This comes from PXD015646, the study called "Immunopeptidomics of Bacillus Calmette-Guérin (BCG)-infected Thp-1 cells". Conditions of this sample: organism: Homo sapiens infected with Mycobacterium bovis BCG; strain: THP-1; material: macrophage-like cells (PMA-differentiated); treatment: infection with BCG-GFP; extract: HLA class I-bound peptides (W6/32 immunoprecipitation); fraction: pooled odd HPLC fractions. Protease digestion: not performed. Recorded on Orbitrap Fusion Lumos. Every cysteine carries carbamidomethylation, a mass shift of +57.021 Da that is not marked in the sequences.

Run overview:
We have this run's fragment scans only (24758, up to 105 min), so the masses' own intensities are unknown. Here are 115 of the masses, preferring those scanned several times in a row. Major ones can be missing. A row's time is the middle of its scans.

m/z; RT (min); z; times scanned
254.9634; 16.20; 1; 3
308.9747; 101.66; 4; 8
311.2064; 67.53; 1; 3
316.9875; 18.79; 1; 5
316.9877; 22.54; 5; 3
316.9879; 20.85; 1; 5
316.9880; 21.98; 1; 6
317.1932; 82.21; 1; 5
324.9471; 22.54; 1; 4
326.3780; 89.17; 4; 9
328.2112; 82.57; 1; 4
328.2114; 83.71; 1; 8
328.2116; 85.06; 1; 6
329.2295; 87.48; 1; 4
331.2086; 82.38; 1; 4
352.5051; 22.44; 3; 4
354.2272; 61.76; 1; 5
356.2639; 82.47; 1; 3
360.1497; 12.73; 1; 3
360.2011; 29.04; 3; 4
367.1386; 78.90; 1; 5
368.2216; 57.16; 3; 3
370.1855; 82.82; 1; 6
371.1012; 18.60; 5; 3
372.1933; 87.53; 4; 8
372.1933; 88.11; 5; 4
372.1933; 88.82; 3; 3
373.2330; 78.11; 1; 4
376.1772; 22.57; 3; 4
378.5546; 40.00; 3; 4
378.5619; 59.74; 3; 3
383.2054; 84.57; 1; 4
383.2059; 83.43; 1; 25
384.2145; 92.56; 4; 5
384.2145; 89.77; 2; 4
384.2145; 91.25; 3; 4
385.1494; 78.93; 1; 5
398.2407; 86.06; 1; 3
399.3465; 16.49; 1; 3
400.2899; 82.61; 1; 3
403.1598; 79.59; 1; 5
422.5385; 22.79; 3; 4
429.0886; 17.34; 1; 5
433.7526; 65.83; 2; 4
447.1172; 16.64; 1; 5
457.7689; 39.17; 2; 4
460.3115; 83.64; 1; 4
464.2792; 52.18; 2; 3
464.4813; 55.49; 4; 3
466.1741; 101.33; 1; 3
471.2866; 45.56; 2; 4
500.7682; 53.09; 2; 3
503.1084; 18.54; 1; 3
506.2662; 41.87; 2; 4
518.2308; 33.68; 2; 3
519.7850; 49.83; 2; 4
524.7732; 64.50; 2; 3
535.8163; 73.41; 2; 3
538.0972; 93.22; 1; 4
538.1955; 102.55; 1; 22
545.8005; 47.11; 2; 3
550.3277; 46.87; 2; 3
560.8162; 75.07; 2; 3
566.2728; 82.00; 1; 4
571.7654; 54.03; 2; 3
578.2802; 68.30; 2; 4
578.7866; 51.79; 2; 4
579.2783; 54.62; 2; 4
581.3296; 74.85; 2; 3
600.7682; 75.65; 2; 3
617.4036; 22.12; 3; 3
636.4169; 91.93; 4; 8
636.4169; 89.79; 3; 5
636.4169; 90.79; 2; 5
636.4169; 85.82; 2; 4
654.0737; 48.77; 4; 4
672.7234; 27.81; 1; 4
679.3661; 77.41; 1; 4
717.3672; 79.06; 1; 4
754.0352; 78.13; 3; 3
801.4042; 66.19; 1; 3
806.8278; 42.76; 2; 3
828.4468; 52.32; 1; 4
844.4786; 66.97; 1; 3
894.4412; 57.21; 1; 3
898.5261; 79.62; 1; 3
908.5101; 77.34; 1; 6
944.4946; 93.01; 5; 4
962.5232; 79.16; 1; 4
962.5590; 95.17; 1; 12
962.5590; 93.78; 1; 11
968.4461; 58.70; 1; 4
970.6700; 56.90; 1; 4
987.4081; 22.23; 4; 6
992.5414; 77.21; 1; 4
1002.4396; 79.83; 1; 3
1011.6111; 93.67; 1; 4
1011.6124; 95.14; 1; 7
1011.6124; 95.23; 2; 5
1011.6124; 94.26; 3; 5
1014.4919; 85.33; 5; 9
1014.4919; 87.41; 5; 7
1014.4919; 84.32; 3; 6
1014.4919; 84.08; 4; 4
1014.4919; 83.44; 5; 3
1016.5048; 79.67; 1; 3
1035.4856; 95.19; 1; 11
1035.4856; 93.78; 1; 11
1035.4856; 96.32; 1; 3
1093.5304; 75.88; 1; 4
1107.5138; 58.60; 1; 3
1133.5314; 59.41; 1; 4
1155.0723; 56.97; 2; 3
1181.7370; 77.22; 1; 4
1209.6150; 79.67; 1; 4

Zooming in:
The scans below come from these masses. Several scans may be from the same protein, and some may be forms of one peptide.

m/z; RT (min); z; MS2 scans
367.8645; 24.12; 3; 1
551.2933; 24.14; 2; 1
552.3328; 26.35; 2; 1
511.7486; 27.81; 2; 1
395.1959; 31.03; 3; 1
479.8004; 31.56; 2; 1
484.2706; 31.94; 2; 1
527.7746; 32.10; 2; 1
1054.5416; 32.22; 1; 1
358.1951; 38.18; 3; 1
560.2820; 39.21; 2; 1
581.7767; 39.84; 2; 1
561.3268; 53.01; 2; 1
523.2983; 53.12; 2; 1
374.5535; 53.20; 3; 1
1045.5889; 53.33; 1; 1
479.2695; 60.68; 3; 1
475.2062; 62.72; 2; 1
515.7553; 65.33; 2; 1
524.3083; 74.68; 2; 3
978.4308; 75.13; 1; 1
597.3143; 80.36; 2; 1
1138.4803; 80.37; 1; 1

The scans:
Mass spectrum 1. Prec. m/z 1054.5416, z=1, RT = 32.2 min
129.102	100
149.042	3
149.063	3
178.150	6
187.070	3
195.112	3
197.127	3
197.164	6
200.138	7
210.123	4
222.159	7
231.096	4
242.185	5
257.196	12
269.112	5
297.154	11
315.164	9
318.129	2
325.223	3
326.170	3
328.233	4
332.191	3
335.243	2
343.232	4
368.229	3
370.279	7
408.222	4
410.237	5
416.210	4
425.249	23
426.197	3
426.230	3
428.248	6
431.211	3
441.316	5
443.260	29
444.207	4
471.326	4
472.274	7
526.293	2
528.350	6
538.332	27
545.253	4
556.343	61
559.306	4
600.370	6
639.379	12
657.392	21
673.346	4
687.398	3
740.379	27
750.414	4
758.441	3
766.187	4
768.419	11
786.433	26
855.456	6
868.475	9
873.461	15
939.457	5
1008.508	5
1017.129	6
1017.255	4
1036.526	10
Ion assignments:
mz,ion
187.07,b2
200.14,int AK
231.10,int TE
242.19,int KL
257.20,int KK
269.11,y2
315.16,b3
318.13,int TES
325.22,int KLT-H2O
328.23,int AKK
343.23,int KLT
370.28,int KKL
425.25,b4-H2O
426.23,b4-NH3
431.21,int LTES
441.32,int AKKL
443.26,b4
471.33,int KKLT
472.27,int KLTE
528.35,a5
538.33,b5-H2O
556.34,b5
639.38,b6-H2O
657.39,b6
740.38,y6
758.44,a7
768.42,b7-H2O
786.43,b7
855.46,b8-H2O
868.48,y7
873.46,b8
1036.53,parent-H2O
Best candidate: DAKKLTESY
Conf.: confident, 99%
From: Plexin-D1 (PLXND1, Q9Y4D7, Homo sapiens)

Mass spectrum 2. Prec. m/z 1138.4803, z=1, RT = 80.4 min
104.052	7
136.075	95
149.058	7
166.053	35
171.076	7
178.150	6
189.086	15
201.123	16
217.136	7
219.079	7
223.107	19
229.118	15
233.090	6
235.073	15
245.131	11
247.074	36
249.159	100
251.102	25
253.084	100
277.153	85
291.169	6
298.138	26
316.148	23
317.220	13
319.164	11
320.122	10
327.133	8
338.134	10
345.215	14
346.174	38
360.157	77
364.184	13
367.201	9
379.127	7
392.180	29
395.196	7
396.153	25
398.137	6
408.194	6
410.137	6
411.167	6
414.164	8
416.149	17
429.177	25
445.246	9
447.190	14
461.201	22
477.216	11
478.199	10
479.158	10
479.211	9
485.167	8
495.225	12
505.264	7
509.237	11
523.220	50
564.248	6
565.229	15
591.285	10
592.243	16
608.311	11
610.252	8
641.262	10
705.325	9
Ion assignments:
mz,ion
104.05,imm(M)
136.08,imm(Y)
166.05,y1
189.09,y2-CH4SO
201.12,int LS
217.14,int LM-CO
219.08,int MD-CO
223.11,int SY-CO
229.12,int DL
233.09,int SY-H2O
235.07,y2-H2O
245.13,int LM
247.07,int MD
249.16,a2
251.10,int SY
253.08,y2
277.15,b2
298.14,int DLS-H2O
316.15,int DLS
320.12,int SYS-H2O
338.13,int SYS
346.17,int LSY-H2O
360.16,int LMD
364.18,int LSY
398.14,y3-H2O
408.19,b3
416.15,y3
447.19,int MDLS
479.21,int DLSY
485.17,y4-H2O
495.23,a4
523.22,b4
705.33,b6-H2O
Best candidate: YLMDLSYSM[Oxidation]
Conf.: confident, 98%
From: Integrin beta-2 (ITGB2, P05107, Homo sapiens) (or a close relative)

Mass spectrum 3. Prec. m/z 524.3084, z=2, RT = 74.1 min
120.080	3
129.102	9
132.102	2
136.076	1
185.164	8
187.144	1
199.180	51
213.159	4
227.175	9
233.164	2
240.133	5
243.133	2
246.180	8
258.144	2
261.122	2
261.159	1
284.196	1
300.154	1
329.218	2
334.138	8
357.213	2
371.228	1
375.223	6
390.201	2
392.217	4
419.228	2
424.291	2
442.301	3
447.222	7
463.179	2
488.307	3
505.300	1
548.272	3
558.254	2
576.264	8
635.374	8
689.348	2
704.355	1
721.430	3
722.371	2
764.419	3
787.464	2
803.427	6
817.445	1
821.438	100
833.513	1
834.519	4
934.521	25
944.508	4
Ion assignments:
mz,ion
120.08,imm(F)
199.18,a2
227.18,b2
233.16,int FL-CO
240.13,int EK-H2O
243.13,int LE
246.18,y2
258.14,int EK
261.16,int FL
284.20,b3
300.15,int IGE
334.14,int GEF
357.21,y3-H2O
371.23,int LEK
375.22,y3
390.20,int EFL
447.22,int IGEF
488.31,y4
635.37,y5
764.42,y6
803.43,y7-H2O
821.44,y7
934.52,y8
Best candidate: LIGEFLEKV
Conf.: confident, 99%
From: mRNA cap guanine-N(7) methyltransferase (RNMT, O43148, Homo sapiens)

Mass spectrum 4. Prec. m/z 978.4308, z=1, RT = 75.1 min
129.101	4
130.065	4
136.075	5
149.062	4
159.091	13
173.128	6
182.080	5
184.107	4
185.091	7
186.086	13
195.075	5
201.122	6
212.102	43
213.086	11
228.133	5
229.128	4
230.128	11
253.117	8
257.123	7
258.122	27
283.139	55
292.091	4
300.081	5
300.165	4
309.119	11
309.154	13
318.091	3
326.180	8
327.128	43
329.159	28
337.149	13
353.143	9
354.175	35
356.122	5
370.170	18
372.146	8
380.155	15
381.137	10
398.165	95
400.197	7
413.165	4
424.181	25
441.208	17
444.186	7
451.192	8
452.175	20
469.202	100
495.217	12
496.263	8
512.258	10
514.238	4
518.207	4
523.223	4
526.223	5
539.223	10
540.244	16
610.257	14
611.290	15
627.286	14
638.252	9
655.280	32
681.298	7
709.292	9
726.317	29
Ion assignments:
mz,ion
136.08,imm(Y)
159.09,imm(W)
182.08,y1
184.11,int PN-CO
185.09,a2
186.09,int NA
212.10,int PN
213.09,b2
230.13,int AW-CO
253.12,y2
257.12,int NAA
258.12,int AW
283.14,int PNA
327.13,b3
329.16,int AAW
354.18,int PNAA
370.17,a4
380.16,b4-H2O
381.14,b4-NH3
398.17,b4
400.20,int AAWA
441.21,a5
451.19,b5-H2O
452.18,b5-NH3
469.20,b5
611.29,int PNAAWA
627.29,a6
638.25,b6-NH3
655.28,b6
709.29,b7-NH3
726.32,b7
Best candidate: DPNAAWAAY
Conf.: confident, 99%
From: Far upstream element-binding protein 2 (KHSRP, Q92945, Homo sapiens)

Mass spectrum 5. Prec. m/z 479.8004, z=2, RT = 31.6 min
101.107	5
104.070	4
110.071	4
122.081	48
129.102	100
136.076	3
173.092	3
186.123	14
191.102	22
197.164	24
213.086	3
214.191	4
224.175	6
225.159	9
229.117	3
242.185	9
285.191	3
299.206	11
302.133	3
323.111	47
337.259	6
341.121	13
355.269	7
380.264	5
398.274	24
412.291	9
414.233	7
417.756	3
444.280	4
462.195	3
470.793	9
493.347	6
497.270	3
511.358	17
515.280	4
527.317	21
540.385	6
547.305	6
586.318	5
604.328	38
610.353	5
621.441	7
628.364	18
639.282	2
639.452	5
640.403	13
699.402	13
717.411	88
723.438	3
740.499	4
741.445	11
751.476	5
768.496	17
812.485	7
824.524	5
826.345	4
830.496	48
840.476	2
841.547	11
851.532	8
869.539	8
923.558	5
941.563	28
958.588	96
Ion assignments:
mz,ion
101.11,a1
173.09,y2-H2O
191.10,y2
214.19,a2
224.18,b2-H2O
225.16,b2-NH3
242.19,b2
285.19,int GKV
299.21,int LGK
302.13,y3-H2O
337.26,b3-H2O
355.27,b3
398.27,int LGKV
412.29,b4
414.23,int GKVE
470.79,parent-H2O²⁺
540.39,b5
547.31,y5
586.32,y6-H2O
604.33,y6
621.44,b6-H2O
639.45,b6
699.40,y7-H2O
717.41,y7
740.50,a7
768.50,b7
812.49,y8-H2O
830.50,y8
841.55,a8
851.53,b8-H2O
869.54,b8
958.59,parent
Best candidate: KLLGKVETA
Conf.: confident, 99%
From: TELO2-interacting protein 2 (TTI2, Q6NXR4, Homo sapiens)

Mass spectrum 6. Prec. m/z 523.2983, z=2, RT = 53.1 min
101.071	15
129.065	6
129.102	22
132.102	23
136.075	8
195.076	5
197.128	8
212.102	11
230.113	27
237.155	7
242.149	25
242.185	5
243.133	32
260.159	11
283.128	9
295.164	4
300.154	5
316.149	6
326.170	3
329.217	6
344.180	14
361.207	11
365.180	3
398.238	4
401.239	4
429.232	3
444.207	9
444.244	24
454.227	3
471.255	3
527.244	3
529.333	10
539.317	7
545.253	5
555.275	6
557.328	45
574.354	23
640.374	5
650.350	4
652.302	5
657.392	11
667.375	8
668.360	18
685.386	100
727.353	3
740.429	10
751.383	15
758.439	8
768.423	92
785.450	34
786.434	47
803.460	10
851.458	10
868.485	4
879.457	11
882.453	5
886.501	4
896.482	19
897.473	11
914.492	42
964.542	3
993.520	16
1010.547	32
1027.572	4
Ion assignments:
mz,ion
101.07,imm(Q)
132.10,y1
212.10,int QT-H2O
230.11,int QT
242.15,y2-H2O
242.19,b2
243.13,y2-NH3
260.16,y2
316.15,int LSD
329.22,b3
344.18,y3-NH3
361.21,y3
429.23,int LSDL
444.21,int SDLQ
444.24,b4
471.26,y4-H2O
529.33,a5
539.32,b5-H2O
557.33,b5
657.39,a6
667.38,b6-H2O
668.36,b6-NH3
685.39,b6
758.44,a7
768.42,b7-H2O
786.43,b7
886.50,a8
896.48,b8-H2O
897.47,b8-NH3
914.49,b8
Best candidate: KLSDLQTQL
Conf.: confident, 99%
From: DNA-directed RNA polymerase II subunit RPB3 (POLR2C, P19387, Homo sapiens)

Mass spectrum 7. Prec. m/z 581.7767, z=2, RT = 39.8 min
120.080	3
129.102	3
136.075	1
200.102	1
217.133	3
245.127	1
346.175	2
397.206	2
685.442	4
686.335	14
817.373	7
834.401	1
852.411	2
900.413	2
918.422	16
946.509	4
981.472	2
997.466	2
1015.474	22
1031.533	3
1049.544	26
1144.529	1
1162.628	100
Ion assignments:
mz,ion
120.08,imm(F)
136.08,imm(Y)
217.13,a2
245.13,b2
346.18,b3
686.34,y5
817.37,y6
900.41,y7-H2O
918.42,y7
981.47,b8
997.47,y8-H2O
1015.47,y8
Best candidate: FPTMPRHNY
Conf.: confident, 99%
From: Acyl-CoA (8-3)-desaturase (FADS1, O60427, Homo sapiens) (or a close relative)

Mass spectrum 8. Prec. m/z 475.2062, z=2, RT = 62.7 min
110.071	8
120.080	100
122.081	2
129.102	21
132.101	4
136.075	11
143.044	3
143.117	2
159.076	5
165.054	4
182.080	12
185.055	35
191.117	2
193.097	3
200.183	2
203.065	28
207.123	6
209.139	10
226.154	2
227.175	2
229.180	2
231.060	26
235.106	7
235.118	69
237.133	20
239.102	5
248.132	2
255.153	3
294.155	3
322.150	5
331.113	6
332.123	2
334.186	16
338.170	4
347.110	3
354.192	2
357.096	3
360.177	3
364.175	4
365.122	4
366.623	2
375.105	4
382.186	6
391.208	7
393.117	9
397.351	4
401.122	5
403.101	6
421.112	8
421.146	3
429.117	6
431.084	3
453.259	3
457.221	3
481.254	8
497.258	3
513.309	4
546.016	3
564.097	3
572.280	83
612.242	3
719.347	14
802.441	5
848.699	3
Ion assignments:
mz,ion
110.07,imm(H)
120.08,imm(F)
136.08,imm(Y)
182.08,y1
203.07,a2
207.12,int PH-CO
209.14,int HV-CO
231.06,b2
235.12,int PH
237.13,int HV
239.10,y2
294.16,int HVG
334.19,int PHV
338.17,y3
360.18,y6²⁺
382.19,int FPH
391.21,int PHVG
481.25,int FPHV
572.28,y5
612.24,b5
719.35,y6
Best candidate: DDFPHVGY
Conf.: fairly confident, 95%
From: Ribosome biogenesis protein BOP1 (BOP1, Q14137, Homo sapiens)

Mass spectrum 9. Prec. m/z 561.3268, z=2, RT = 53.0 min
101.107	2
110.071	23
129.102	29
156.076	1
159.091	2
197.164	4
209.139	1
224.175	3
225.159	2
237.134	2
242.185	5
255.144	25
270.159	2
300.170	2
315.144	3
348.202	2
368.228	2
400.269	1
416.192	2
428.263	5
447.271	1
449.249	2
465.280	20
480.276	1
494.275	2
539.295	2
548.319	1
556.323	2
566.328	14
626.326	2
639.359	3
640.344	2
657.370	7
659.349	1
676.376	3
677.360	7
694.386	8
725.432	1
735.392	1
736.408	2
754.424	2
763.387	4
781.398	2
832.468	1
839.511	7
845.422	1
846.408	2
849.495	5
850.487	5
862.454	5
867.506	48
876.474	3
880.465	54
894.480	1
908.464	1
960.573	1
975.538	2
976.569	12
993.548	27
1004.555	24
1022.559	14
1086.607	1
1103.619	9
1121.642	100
Ion assignments:
mz,ion
101.11,a1
110.07,imm(H)
159.09,imm(W)
224.18,b2-H2O
225.16,b2-NH3
237.13,y2-H2O
242.19,b2
255.14,y2
300.17,int LW
315.14,int WQ
348.20,int PLH
368.23,y3
400.27,a3
416.19,int WQT
428.26,b3
447.27,y4-H2O
449.25,int TPLH
465.28,y4
494.28,b8-NH3²⁺
539.30,b4-NH3
548.32,y5-H2O
556.32,b4
566.33,y5
639.36,b5-H2O
640.34,b5-NH3
657.37,b5
676.38,y6-H2O
677.36,y6-NH3
694.39,y6
736.41,b6-H2O
754.42,b6
839.51,a7
849.50,b7-H2O
850.49,b7-NH3
862.45,y7-H2O
867.51,b7
880.47,y7
975.54,y8-H2O
976.57,a8
993.55,y8
1004.56,b8
1121.64,parent
Best candidate: KLWQTPLHV
Conf.: confident, 99%
From: Serine/threonine-protein phosphatase 6 regulatory ankyrin repeat subunit C (ANKRD52, Q8NB46, Homo sapiens)

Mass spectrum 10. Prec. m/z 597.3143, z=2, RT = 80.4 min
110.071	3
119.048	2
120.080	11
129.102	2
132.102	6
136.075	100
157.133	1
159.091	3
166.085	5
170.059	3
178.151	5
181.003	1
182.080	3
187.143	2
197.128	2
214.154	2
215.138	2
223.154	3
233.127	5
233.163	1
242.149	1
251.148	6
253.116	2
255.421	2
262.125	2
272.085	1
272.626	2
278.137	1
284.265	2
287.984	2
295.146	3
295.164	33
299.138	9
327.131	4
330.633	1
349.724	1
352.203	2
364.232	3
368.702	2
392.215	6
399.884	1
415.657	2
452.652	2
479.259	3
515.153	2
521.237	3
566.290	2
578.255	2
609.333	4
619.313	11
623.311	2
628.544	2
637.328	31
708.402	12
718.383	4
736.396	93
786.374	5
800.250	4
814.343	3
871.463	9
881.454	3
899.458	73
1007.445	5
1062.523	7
Ion assignments:
mz,ion
110.07,imm(H)
132.10,y1
136.08,imm(Y)
223.15,a2
251.15,b2
295.16,y2
299.14,int YY-CO
327.13,int YY
364.23,b3
368.70,b7²⁺
479.26,b4
566.29,b5
609.33,a6
619.31,b6-H2O
637.33,b6
708.40,a7
718.38,b7-H2O
736.40,b7
871.46,a8
881.45,b8-H2O
899.46,b8
1062.52,b9
Best candidate: HLLDSAVYYL
Conf.: confident, 99%
From: Guanine nucleotide-binding protein subunit alpha-15 (GNA15, P30679, Homo sapiens)

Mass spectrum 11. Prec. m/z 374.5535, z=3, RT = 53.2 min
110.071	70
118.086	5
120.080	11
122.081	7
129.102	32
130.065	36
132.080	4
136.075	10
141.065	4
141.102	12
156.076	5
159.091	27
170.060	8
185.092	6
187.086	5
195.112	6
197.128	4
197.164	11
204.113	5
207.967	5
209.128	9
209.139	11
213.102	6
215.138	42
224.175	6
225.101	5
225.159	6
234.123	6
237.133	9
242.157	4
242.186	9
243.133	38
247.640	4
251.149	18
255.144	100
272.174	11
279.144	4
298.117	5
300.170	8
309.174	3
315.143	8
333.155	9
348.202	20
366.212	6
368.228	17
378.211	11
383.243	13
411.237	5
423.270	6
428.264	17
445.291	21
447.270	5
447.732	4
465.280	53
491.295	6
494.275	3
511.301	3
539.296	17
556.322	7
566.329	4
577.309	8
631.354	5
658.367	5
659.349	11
Same neutral mass as scan 9, at another charge and at about the same time. The peaks in common include that scan's b2, b3, b4, y2, y3, y4 and y5.
Ion assignments:
mz,ion
110.07,imm(H)
118.09,y1
159.09,imm(W)
224.18,b2-H2O
225.16,b2-NH3
237.13,y2-H2O
242.19,b2
251.15,int LH
255.14,y2
272.17,int LW-CO
300.17,int LW
315.14,int WQ
348.20,int PLH
368.23,y3
411.24,b3-NH3
428.26,b3
447.27,y4-H2O
465.28,y4
494.28,b8-NH3²⁺
539.30,b4-NH3
556.32,b4
566.33,y5
Best candidate: KLWQTPLHV
Conf.: confident, 99%
From: Serine/threonine-protein phosphatase 6 regulatory ankyrin repeat subunit C (ANKRD52, Q8NB46, Homo sapiens)

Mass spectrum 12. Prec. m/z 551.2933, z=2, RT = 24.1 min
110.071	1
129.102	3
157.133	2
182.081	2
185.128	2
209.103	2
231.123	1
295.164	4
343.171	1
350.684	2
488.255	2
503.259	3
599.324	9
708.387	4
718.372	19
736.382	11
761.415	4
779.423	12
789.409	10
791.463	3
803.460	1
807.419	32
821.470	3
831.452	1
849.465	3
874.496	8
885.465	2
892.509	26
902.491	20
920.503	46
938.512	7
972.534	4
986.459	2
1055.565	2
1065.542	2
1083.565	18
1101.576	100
Ion assignments:
mz,ion
110.07,imm(H)
157.13,int AL-CO
182.08,y1
185.13,int AL
209.10,int HA
295.16,y2
343.17,b3
503.26,y4
599.32,b5
708.39,a6
718.37,b6-H2O
736.38,b6
779.42,a7
789.41,b7-H2O
807.42,b7
892.51,a8
902.49,b8-H2O
920.50,b8
972.53,y8
1101.58,parent
Best candidate: EGRQKHALY
Conf.: confident, 99%
From: Ubiquitin carboxyl-terminal hydrolase 34 (USP34, Q70CQ2, Homo sapiens)

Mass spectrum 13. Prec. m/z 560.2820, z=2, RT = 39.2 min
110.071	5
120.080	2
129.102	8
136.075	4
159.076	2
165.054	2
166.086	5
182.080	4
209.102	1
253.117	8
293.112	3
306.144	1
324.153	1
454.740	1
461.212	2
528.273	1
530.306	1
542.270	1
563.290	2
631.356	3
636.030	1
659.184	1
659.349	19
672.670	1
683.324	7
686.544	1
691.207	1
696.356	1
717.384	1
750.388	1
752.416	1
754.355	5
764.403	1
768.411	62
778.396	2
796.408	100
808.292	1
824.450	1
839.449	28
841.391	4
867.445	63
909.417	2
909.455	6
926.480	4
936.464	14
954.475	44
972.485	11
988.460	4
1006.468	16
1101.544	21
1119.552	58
Ion assignments:
mz,ion
110.07,imm(H)
120.08,imm(F)
136.08,imm(Y)
159.08,int AS
166.09,y1
209.10,int HA
253.12,y2
293.11,int YE
306.14,y3-H2O
324.15,y3
461.21,y4
530.31,b4
631.36,a5
659.35,b5
683.32,int PRYEH
754.36,int PRYEHA
768.41,a6
778.40,b6-H2O
796.41,b6
839.45,a7
867.45,b7
909.42,y7
926.48,a8
936.46,b8-H2O
954.48,b8
988.46,y8-H2O
1006.47,y8
1119.55,parent
Best candidate: LPRYEHASF
Conf.: confident, 99%
From: Rab9 effector protein with kelch motifs (RABEPK, Q7Z6M1, Homo sapiens)

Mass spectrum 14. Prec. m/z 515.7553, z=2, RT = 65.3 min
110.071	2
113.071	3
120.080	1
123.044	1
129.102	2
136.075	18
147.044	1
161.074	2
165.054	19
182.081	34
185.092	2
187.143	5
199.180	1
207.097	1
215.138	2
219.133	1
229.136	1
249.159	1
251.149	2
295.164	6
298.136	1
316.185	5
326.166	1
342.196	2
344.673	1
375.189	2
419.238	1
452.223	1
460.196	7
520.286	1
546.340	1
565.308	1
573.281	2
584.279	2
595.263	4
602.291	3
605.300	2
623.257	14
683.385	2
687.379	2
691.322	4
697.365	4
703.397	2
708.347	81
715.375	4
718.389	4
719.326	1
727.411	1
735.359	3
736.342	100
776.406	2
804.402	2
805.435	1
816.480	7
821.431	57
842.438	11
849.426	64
Ion assignments:
mz,ion
136.08,imm(Y)
161.07,a2
182.08,y1
295.16,y2
460.20,b4
546.34,int RYLI
595.26,a5
623.26,b5
708.35,a6
727.41,y5
736.34,b6
821.43,a7
842.44,y6
849.43,b7
Best candidate: GMDRYLIY
Conf.: confident, 99%
From: Integrin beta-2 (ITGB2, P05107, Homo sapiens)

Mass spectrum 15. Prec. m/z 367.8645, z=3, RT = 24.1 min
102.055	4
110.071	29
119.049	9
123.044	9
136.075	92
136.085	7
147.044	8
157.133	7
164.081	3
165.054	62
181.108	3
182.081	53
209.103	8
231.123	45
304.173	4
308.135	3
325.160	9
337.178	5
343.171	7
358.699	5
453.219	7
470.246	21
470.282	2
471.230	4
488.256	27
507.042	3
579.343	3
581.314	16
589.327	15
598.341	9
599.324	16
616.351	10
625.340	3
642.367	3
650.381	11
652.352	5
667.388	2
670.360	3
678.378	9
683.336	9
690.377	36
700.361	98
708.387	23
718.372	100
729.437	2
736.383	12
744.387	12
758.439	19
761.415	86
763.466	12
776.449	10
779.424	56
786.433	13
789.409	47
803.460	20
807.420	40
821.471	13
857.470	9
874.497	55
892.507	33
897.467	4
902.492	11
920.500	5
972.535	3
Same neutral mass as scan 12, at another charge and at about the same time. Recurring here: that scan's b3, b5, b6, b7, b8, y1 and y8.
Ion assignments:
mz,ion
102.06,a1
110.07,imm(H)
136.08,imm(Y)
182.08,y1
325.16,b3-H2O
343.17,b3
453.22,b4-H2O
470.28,int GRQK
471.23,b4
581.31,b5-H2O
599.32,b5
708.39,a6
718.37,b6-H2O
736.38,b6
779.42,a7
789.41,b7-H2O
807.42,b7
892.51,a8
902.49,b8-H2O
920.50,b8
972.54,y8
Best candidate: EGRQKHALY
Conf.: confident, 99%
From: Ubiquitin carboxyl-terminal hydrolase 34 (USP34, Q70CQ2, Homo sapiens)

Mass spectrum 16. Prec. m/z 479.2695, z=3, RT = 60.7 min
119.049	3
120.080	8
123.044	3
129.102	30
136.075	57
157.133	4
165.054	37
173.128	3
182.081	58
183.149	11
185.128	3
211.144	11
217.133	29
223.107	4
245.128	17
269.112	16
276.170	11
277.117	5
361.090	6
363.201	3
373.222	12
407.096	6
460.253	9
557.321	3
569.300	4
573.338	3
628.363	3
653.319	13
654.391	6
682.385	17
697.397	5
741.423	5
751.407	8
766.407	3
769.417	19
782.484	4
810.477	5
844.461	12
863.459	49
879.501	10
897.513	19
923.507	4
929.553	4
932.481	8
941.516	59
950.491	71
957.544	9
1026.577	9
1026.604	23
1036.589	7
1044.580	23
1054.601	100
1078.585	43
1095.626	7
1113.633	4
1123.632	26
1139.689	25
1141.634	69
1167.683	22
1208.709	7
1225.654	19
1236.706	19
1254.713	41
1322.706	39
Ion assignments:
mz,ion
120.08,imm(F)
136.08,imm(Y)
182.08,y1
183.15,a2
211.14,b2
217.13,int PF-CO
245.13,int PF
269.11,y2
276.17,int FK
363.20,int FKS
373.22,int PFK
460.25,int PFKS
573.34,b5
653.32,y5
682.39,int PIRDIS
766.41,y6
863.46,y7
932.48,y8-H2O
950.49,y8
1026.60,a9
1036.59,b9-H2O
1054.60,b9
1078.59,y9
1139.69,a10
1167.68,b10
1225.65,y10
1236.71,b11-H2O
1254.71,b11
1322.71,y11
Best candidate: LPFKSPIRDISY
Conf.: confident, 99%
From: Jouberin (AHI1, Q8N157, Homo sapiens)

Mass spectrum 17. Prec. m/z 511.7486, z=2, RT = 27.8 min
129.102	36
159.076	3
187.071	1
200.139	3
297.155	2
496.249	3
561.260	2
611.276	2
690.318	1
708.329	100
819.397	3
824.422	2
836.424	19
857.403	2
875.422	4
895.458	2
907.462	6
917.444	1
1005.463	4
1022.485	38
Ion assignments:
mz,ion
159.08,a2
187.07,b2
200.14,int AK
297.16,b3-H2O
496.25,y4
611.28,y5
690.32,y6-H2O
708.33,y6
819.40,y7-NH3
836.42,y7
857.40,b8
907.46,y8
1022.49,parent
Best candidate: DAKPDRSSF
Conf.: confident, 99%
From: Caspase-7 (CASP7, P55210, Homo sapiens)

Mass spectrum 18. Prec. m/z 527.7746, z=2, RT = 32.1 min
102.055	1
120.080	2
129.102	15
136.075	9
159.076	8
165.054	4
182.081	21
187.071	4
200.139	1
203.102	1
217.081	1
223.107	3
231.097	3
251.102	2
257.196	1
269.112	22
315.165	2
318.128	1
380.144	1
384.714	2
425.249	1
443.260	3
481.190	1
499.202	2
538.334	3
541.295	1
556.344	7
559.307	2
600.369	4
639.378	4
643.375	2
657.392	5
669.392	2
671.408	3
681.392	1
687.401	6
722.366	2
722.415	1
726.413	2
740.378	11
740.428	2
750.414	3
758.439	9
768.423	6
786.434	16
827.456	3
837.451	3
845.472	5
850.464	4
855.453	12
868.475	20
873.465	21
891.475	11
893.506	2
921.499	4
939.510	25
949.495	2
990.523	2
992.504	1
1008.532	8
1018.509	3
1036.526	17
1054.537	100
Same neutral mass as scan 1, in a different charge state and at about the same time. The peaks in common include that scan's b4, b5, b6, b7, b8, y2, y6 and y7.
Ion assignments:
mz,ion
102.06,imm(E)
136.08,imm(Y)
159.08,a2
182.08,y1
187.07,b2
200.14,int AK
203.10,int TE-CO
217.08,int ES
231.10,int TE
251.10,y2-H2O
257.20,int KK
269.11,y2
315.17,b3
318.13,int TES
380.14,y3-H2O
384.71,b7-H2O²⁺
425.25,b4-H2O
443.26,b4
481.19,y4-H2O
499.20,y4
538.33,b5-H2O
556.34,b5
639.38,b6-H2O
657.39,b6
722.37,y6-H2O
740.38,y6
758.44,a7
768.42,b7-H2O
786.43,b7
845.47,a8
850.46,y7-H2O
855.45,b8-H2O
868.48,y7
873.47,b8
921.50,y8-H2O
939.51,y8
1054.54,parent
Best candidate: DAKKLTESY
Conf.: confident, 99%
From: Plexin-D1 (PLXND1, Q9Y4D7, Homo sapiens)

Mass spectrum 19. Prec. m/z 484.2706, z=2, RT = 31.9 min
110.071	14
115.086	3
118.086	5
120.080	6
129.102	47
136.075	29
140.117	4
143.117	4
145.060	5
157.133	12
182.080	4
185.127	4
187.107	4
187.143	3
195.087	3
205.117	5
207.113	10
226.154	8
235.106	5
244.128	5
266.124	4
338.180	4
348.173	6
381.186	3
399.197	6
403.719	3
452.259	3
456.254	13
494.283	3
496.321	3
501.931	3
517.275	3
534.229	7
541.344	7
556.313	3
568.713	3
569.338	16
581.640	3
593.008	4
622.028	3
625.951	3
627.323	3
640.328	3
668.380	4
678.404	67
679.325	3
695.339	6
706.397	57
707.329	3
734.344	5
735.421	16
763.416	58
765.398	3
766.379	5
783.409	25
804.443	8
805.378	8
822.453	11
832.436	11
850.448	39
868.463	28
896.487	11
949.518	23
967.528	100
Ion assignments:
mz,ion
110.07,imm(H)
118.09,y1
157.13,a2
185.13,b2
187.11,y2-H2O
205.12,y2
244.13,y3-H2O
381.19,y4-H2O
399.20,y4
456.25,b4
541.34,a5
569.34,b5
668.38,y6
678.40,a6
706.40,b6
735.42,a7
763.42,b7
765.40,y7-H2O
766.38,y7-NH3
783.41,y7
822.45,a8
832.44,b8-H2O
850.45,b8
896.49,y8
967.53,parent
Best candidate: ALDRIHGSV
Conf.: confident, 99%
From: Probable helicase with zinc finger domain (HELZ, P42694, Homo sapiens)

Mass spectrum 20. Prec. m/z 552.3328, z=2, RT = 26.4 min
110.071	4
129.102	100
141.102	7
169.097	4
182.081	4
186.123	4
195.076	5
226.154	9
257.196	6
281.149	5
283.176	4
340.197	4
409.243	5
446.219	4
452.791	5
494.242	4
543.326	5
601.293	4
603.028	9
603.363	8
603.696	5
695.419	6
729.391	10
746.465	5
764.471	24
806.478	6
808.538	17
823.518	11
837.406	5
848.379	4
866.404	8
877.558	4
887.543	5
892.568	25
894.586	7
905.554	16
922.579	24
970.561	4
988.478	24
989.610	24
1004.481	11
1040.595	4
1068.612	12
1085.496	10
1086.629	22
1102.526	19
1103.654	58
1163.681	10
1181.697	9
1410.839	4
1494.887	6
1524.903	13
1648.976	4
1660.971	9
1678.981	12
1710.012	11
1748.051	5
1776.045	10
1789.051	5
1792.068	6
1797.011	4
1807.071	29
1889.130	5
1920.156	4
Ion assignments:
mz,ion
182.08,y1
195.08,b2-NH3
281.15,y2
340.20,b3
409.24,y3
452.79,b8-H2O²⁺
543.33,parent-H2O²⁺
695.42,b6
764.47,y6
806.48,b7-NH3
823.52,b7
892.57,y7
894.59,a8
905.55,b8-NH3
922.58,b8
989.61,y8
1103.65,parent
Best candidate: NPKNKIKVY
Conf.: confident, 99%
From: Exostosin-2 (EXT2, Q93063, Homo sapiens)

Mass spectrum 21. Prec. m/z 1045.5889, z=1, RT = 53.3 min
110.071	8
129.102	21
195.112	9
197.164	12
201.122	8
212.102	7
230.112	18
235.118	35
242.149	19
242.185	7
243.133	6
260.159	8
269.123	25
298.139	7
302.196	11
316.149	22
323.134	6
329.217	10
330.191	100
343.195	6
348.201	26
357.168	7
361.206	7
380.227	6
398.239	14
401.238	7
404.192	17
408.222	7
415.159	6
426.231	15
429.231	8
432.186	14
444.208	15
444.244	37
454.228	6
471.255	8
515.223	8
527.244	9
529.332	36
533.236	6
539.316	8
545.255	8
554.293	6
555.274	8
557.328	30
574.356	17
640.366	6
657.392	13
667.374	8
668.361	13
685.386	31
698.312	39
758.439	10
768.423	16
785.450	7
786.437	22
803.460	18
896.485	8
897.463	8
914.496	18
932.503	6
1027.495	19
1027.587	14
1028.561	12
The same neutral mass as scan 6, in a different charge state and at about the same time. The peaks in common include scan 6's b3, b4, b5, b6, b7, b8, y2 and y3.
Ion assignments:
mz,ion
242.15,y2-H2O
242.19,b2
260.16,y2
298.14,int LSD-H2O
316.15,int LSD
329.22,b3
343.20,y3-H2O
361.21,y3
426.23,b4-H2O
429.23,int LSDL
444.21,int SDLQ
444.24,b4
471.26,y4-H2O
529.33,a5
539.32,b5-H2O
557.33,b5
657.39,a6
667.37,b6-H2O
668.36,b6-NH3
685.39,b6
758.44,a7
768.42,b7-H2O
786.44,b7
896.49,b8-H2O
897.46,b8-NH3
914.50,b8
1028.56,parent-NH3
Best candidate: KLSDLQTQL
Conf.: confident, 99%
From: DNA-directed RNA polymerase II subunit RPB3 (POLR2C, P19387, Homo sapiens)

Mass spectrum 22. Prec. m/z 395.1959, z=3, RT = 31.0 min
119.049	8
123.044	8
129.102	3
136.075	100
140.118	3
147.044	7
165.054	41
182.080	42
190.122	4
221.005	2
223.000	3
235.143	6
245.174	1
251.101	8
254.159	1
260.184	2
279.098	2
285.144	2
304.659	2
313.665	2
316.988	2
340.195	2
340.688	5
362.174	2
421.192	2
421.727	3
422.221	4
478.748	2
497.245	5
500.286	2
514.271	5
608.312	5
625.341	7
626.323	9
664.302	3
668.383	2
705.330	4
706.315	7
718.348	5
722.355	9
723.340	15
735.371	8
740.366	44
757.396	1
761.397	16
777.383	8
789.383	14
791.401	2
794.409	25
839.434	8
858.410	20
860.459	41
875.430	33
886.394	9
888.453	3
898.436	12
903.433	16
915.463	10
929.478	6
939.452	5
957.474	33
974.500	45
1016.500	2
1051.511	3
Ion assignments:
mz,ion
136.08,imm(Y)
182.08,y1
304.66,b5-NH3²⁺
362.17,b6-NH3²⁺
497.25,b4
608.31,b5-NH3
625.34,b5
626.32,int PREKD
722.36,b6-H2O
723.34,b6-NH3
740.37,b6
789.38,int PREKDY
875.43,a7
903.43,b7
1051.51,y8-H2O
Best candidate: NPREKDYVY
Conf.: confident, 99%
From: DNA damage-regulated autophagy modulator protein 1 (DRAM1, Q8N682, Homo sapiens)

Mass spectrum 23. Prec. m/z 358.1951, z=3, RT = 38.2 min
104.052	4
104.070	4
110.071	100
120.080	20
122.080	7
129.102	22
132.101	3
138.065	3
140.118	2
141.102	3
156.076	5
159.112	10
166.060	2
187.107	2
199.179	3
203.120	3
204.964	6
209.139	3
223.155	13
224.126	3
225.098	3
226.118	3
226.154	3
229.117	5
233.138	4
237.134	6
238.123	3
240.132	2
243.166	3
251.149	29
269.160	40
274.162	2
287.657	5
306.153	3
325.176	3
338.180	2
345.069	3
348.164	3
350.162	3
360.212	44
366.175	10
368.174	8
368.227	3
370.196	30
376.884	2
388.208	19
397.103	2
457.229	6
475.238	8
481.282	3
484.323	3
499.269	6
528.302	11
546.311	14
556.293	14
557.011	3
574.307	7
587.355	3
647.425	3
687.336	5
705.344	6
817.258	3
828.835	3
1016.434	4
Ion assignments:
mz,ion
104.05,imm(M)
110.07,imm(H)
132.10,y1
159.11,int SV-CO
187.11,int SV
209.14,int VH-CO
223.16,a2
225.10,int HS
229.12,b4-H2O²⁺
233.14,b2-H2O
237.13,int VH
238.12,b4²⁺
251.15,b2
269.16,y2
287.66,b5²⁺
338.18,int LHS
360.21,a3
368.17,int MVH
368.23,y3
370.20,b3-H2O
388.21,b3
457.23,b4-H2O
475.24,b4
499.27,y4
546.31,a5
556.29,b5-H2O
574.31,b5
687.34,b6-H2O
705.34,b6
Best candidate: HLHSVMVHL
Conf.: confident, 99%
From: Polyamine-modulated factor 1-binding protein 1 (PMFBP1, Q8TBY8, Homo sapiens)

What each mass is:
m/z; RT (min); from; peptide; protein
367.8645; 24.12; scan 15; EGRQKHALY; USP34
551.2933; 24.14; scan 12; EGRQKHALY; USP34
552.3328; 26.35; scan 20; NPKNKIKVY; EXT2
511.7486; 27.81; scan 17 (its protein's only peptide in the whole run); DAKPDRSSF; CASP7 (rests on one peptide)
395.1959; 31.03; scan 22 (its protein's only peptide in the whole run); NPREKDYVY; DRAM1 (rests on one peptide)
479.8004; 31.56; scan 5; KLLGKVETA; TTI2
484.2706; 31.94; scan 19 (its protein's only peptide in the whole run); ALDRIHGSV; HELZ (rests on one peptide)
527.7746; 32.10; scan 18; DAKKLTESY; PLXND1
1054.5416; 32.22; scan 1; DAKKLTESY; PLXND1
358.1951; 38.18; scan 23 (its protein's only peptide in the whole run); HLHSVMVHL; PMFBP1 (rests on one peptide)
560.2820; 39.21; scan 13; LPRYEHASF; RABEPK
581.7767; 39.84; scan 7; FPTMPRHNY; FADS1 (or a close relative)
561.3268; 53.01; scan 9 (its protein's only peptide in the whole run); KLWQTPLHV; ANKRD52 (rests on one peptide)
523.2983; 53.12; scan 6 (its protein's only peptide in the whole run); KLSDLQTQL; POLR2C (rests on one peptide)
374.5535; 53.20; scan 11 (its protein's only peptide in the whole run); KLWQTPLHV; ANKRD52 (rests on one peptide)
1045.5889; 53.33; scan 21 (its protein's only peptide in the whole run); KLSDLQTQL; POLR2C (rests on one peptide)
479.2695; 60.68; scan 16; LPFKSPIRDISY; AHI1
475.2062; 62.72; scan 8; DDFPHVGY; BOP1
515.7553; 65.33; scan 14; GMDRYLIY; ITGB2
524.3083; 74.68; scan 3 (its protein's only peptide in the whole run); LIGEFLEKV; RNMT (rests on one peptide)
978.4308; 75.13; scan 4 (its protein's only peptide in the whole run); DPNAAWAAY; KHSRP (rests on one peptide)
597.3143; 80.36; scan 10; HLLDSAVYYL; GNA15
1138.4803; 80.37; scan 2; YLMDLSYSM[Oxidation]; ITGB2 (or a close relative)

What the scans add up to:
- Scans 2 and 14: 2 peptides of Integrin beta-2 (ITGB2, P05107, Homo sapiens). These scans cover residues 131-139 and 681-688 of its 769 residues. 1 of the peptides could also come from a close relative.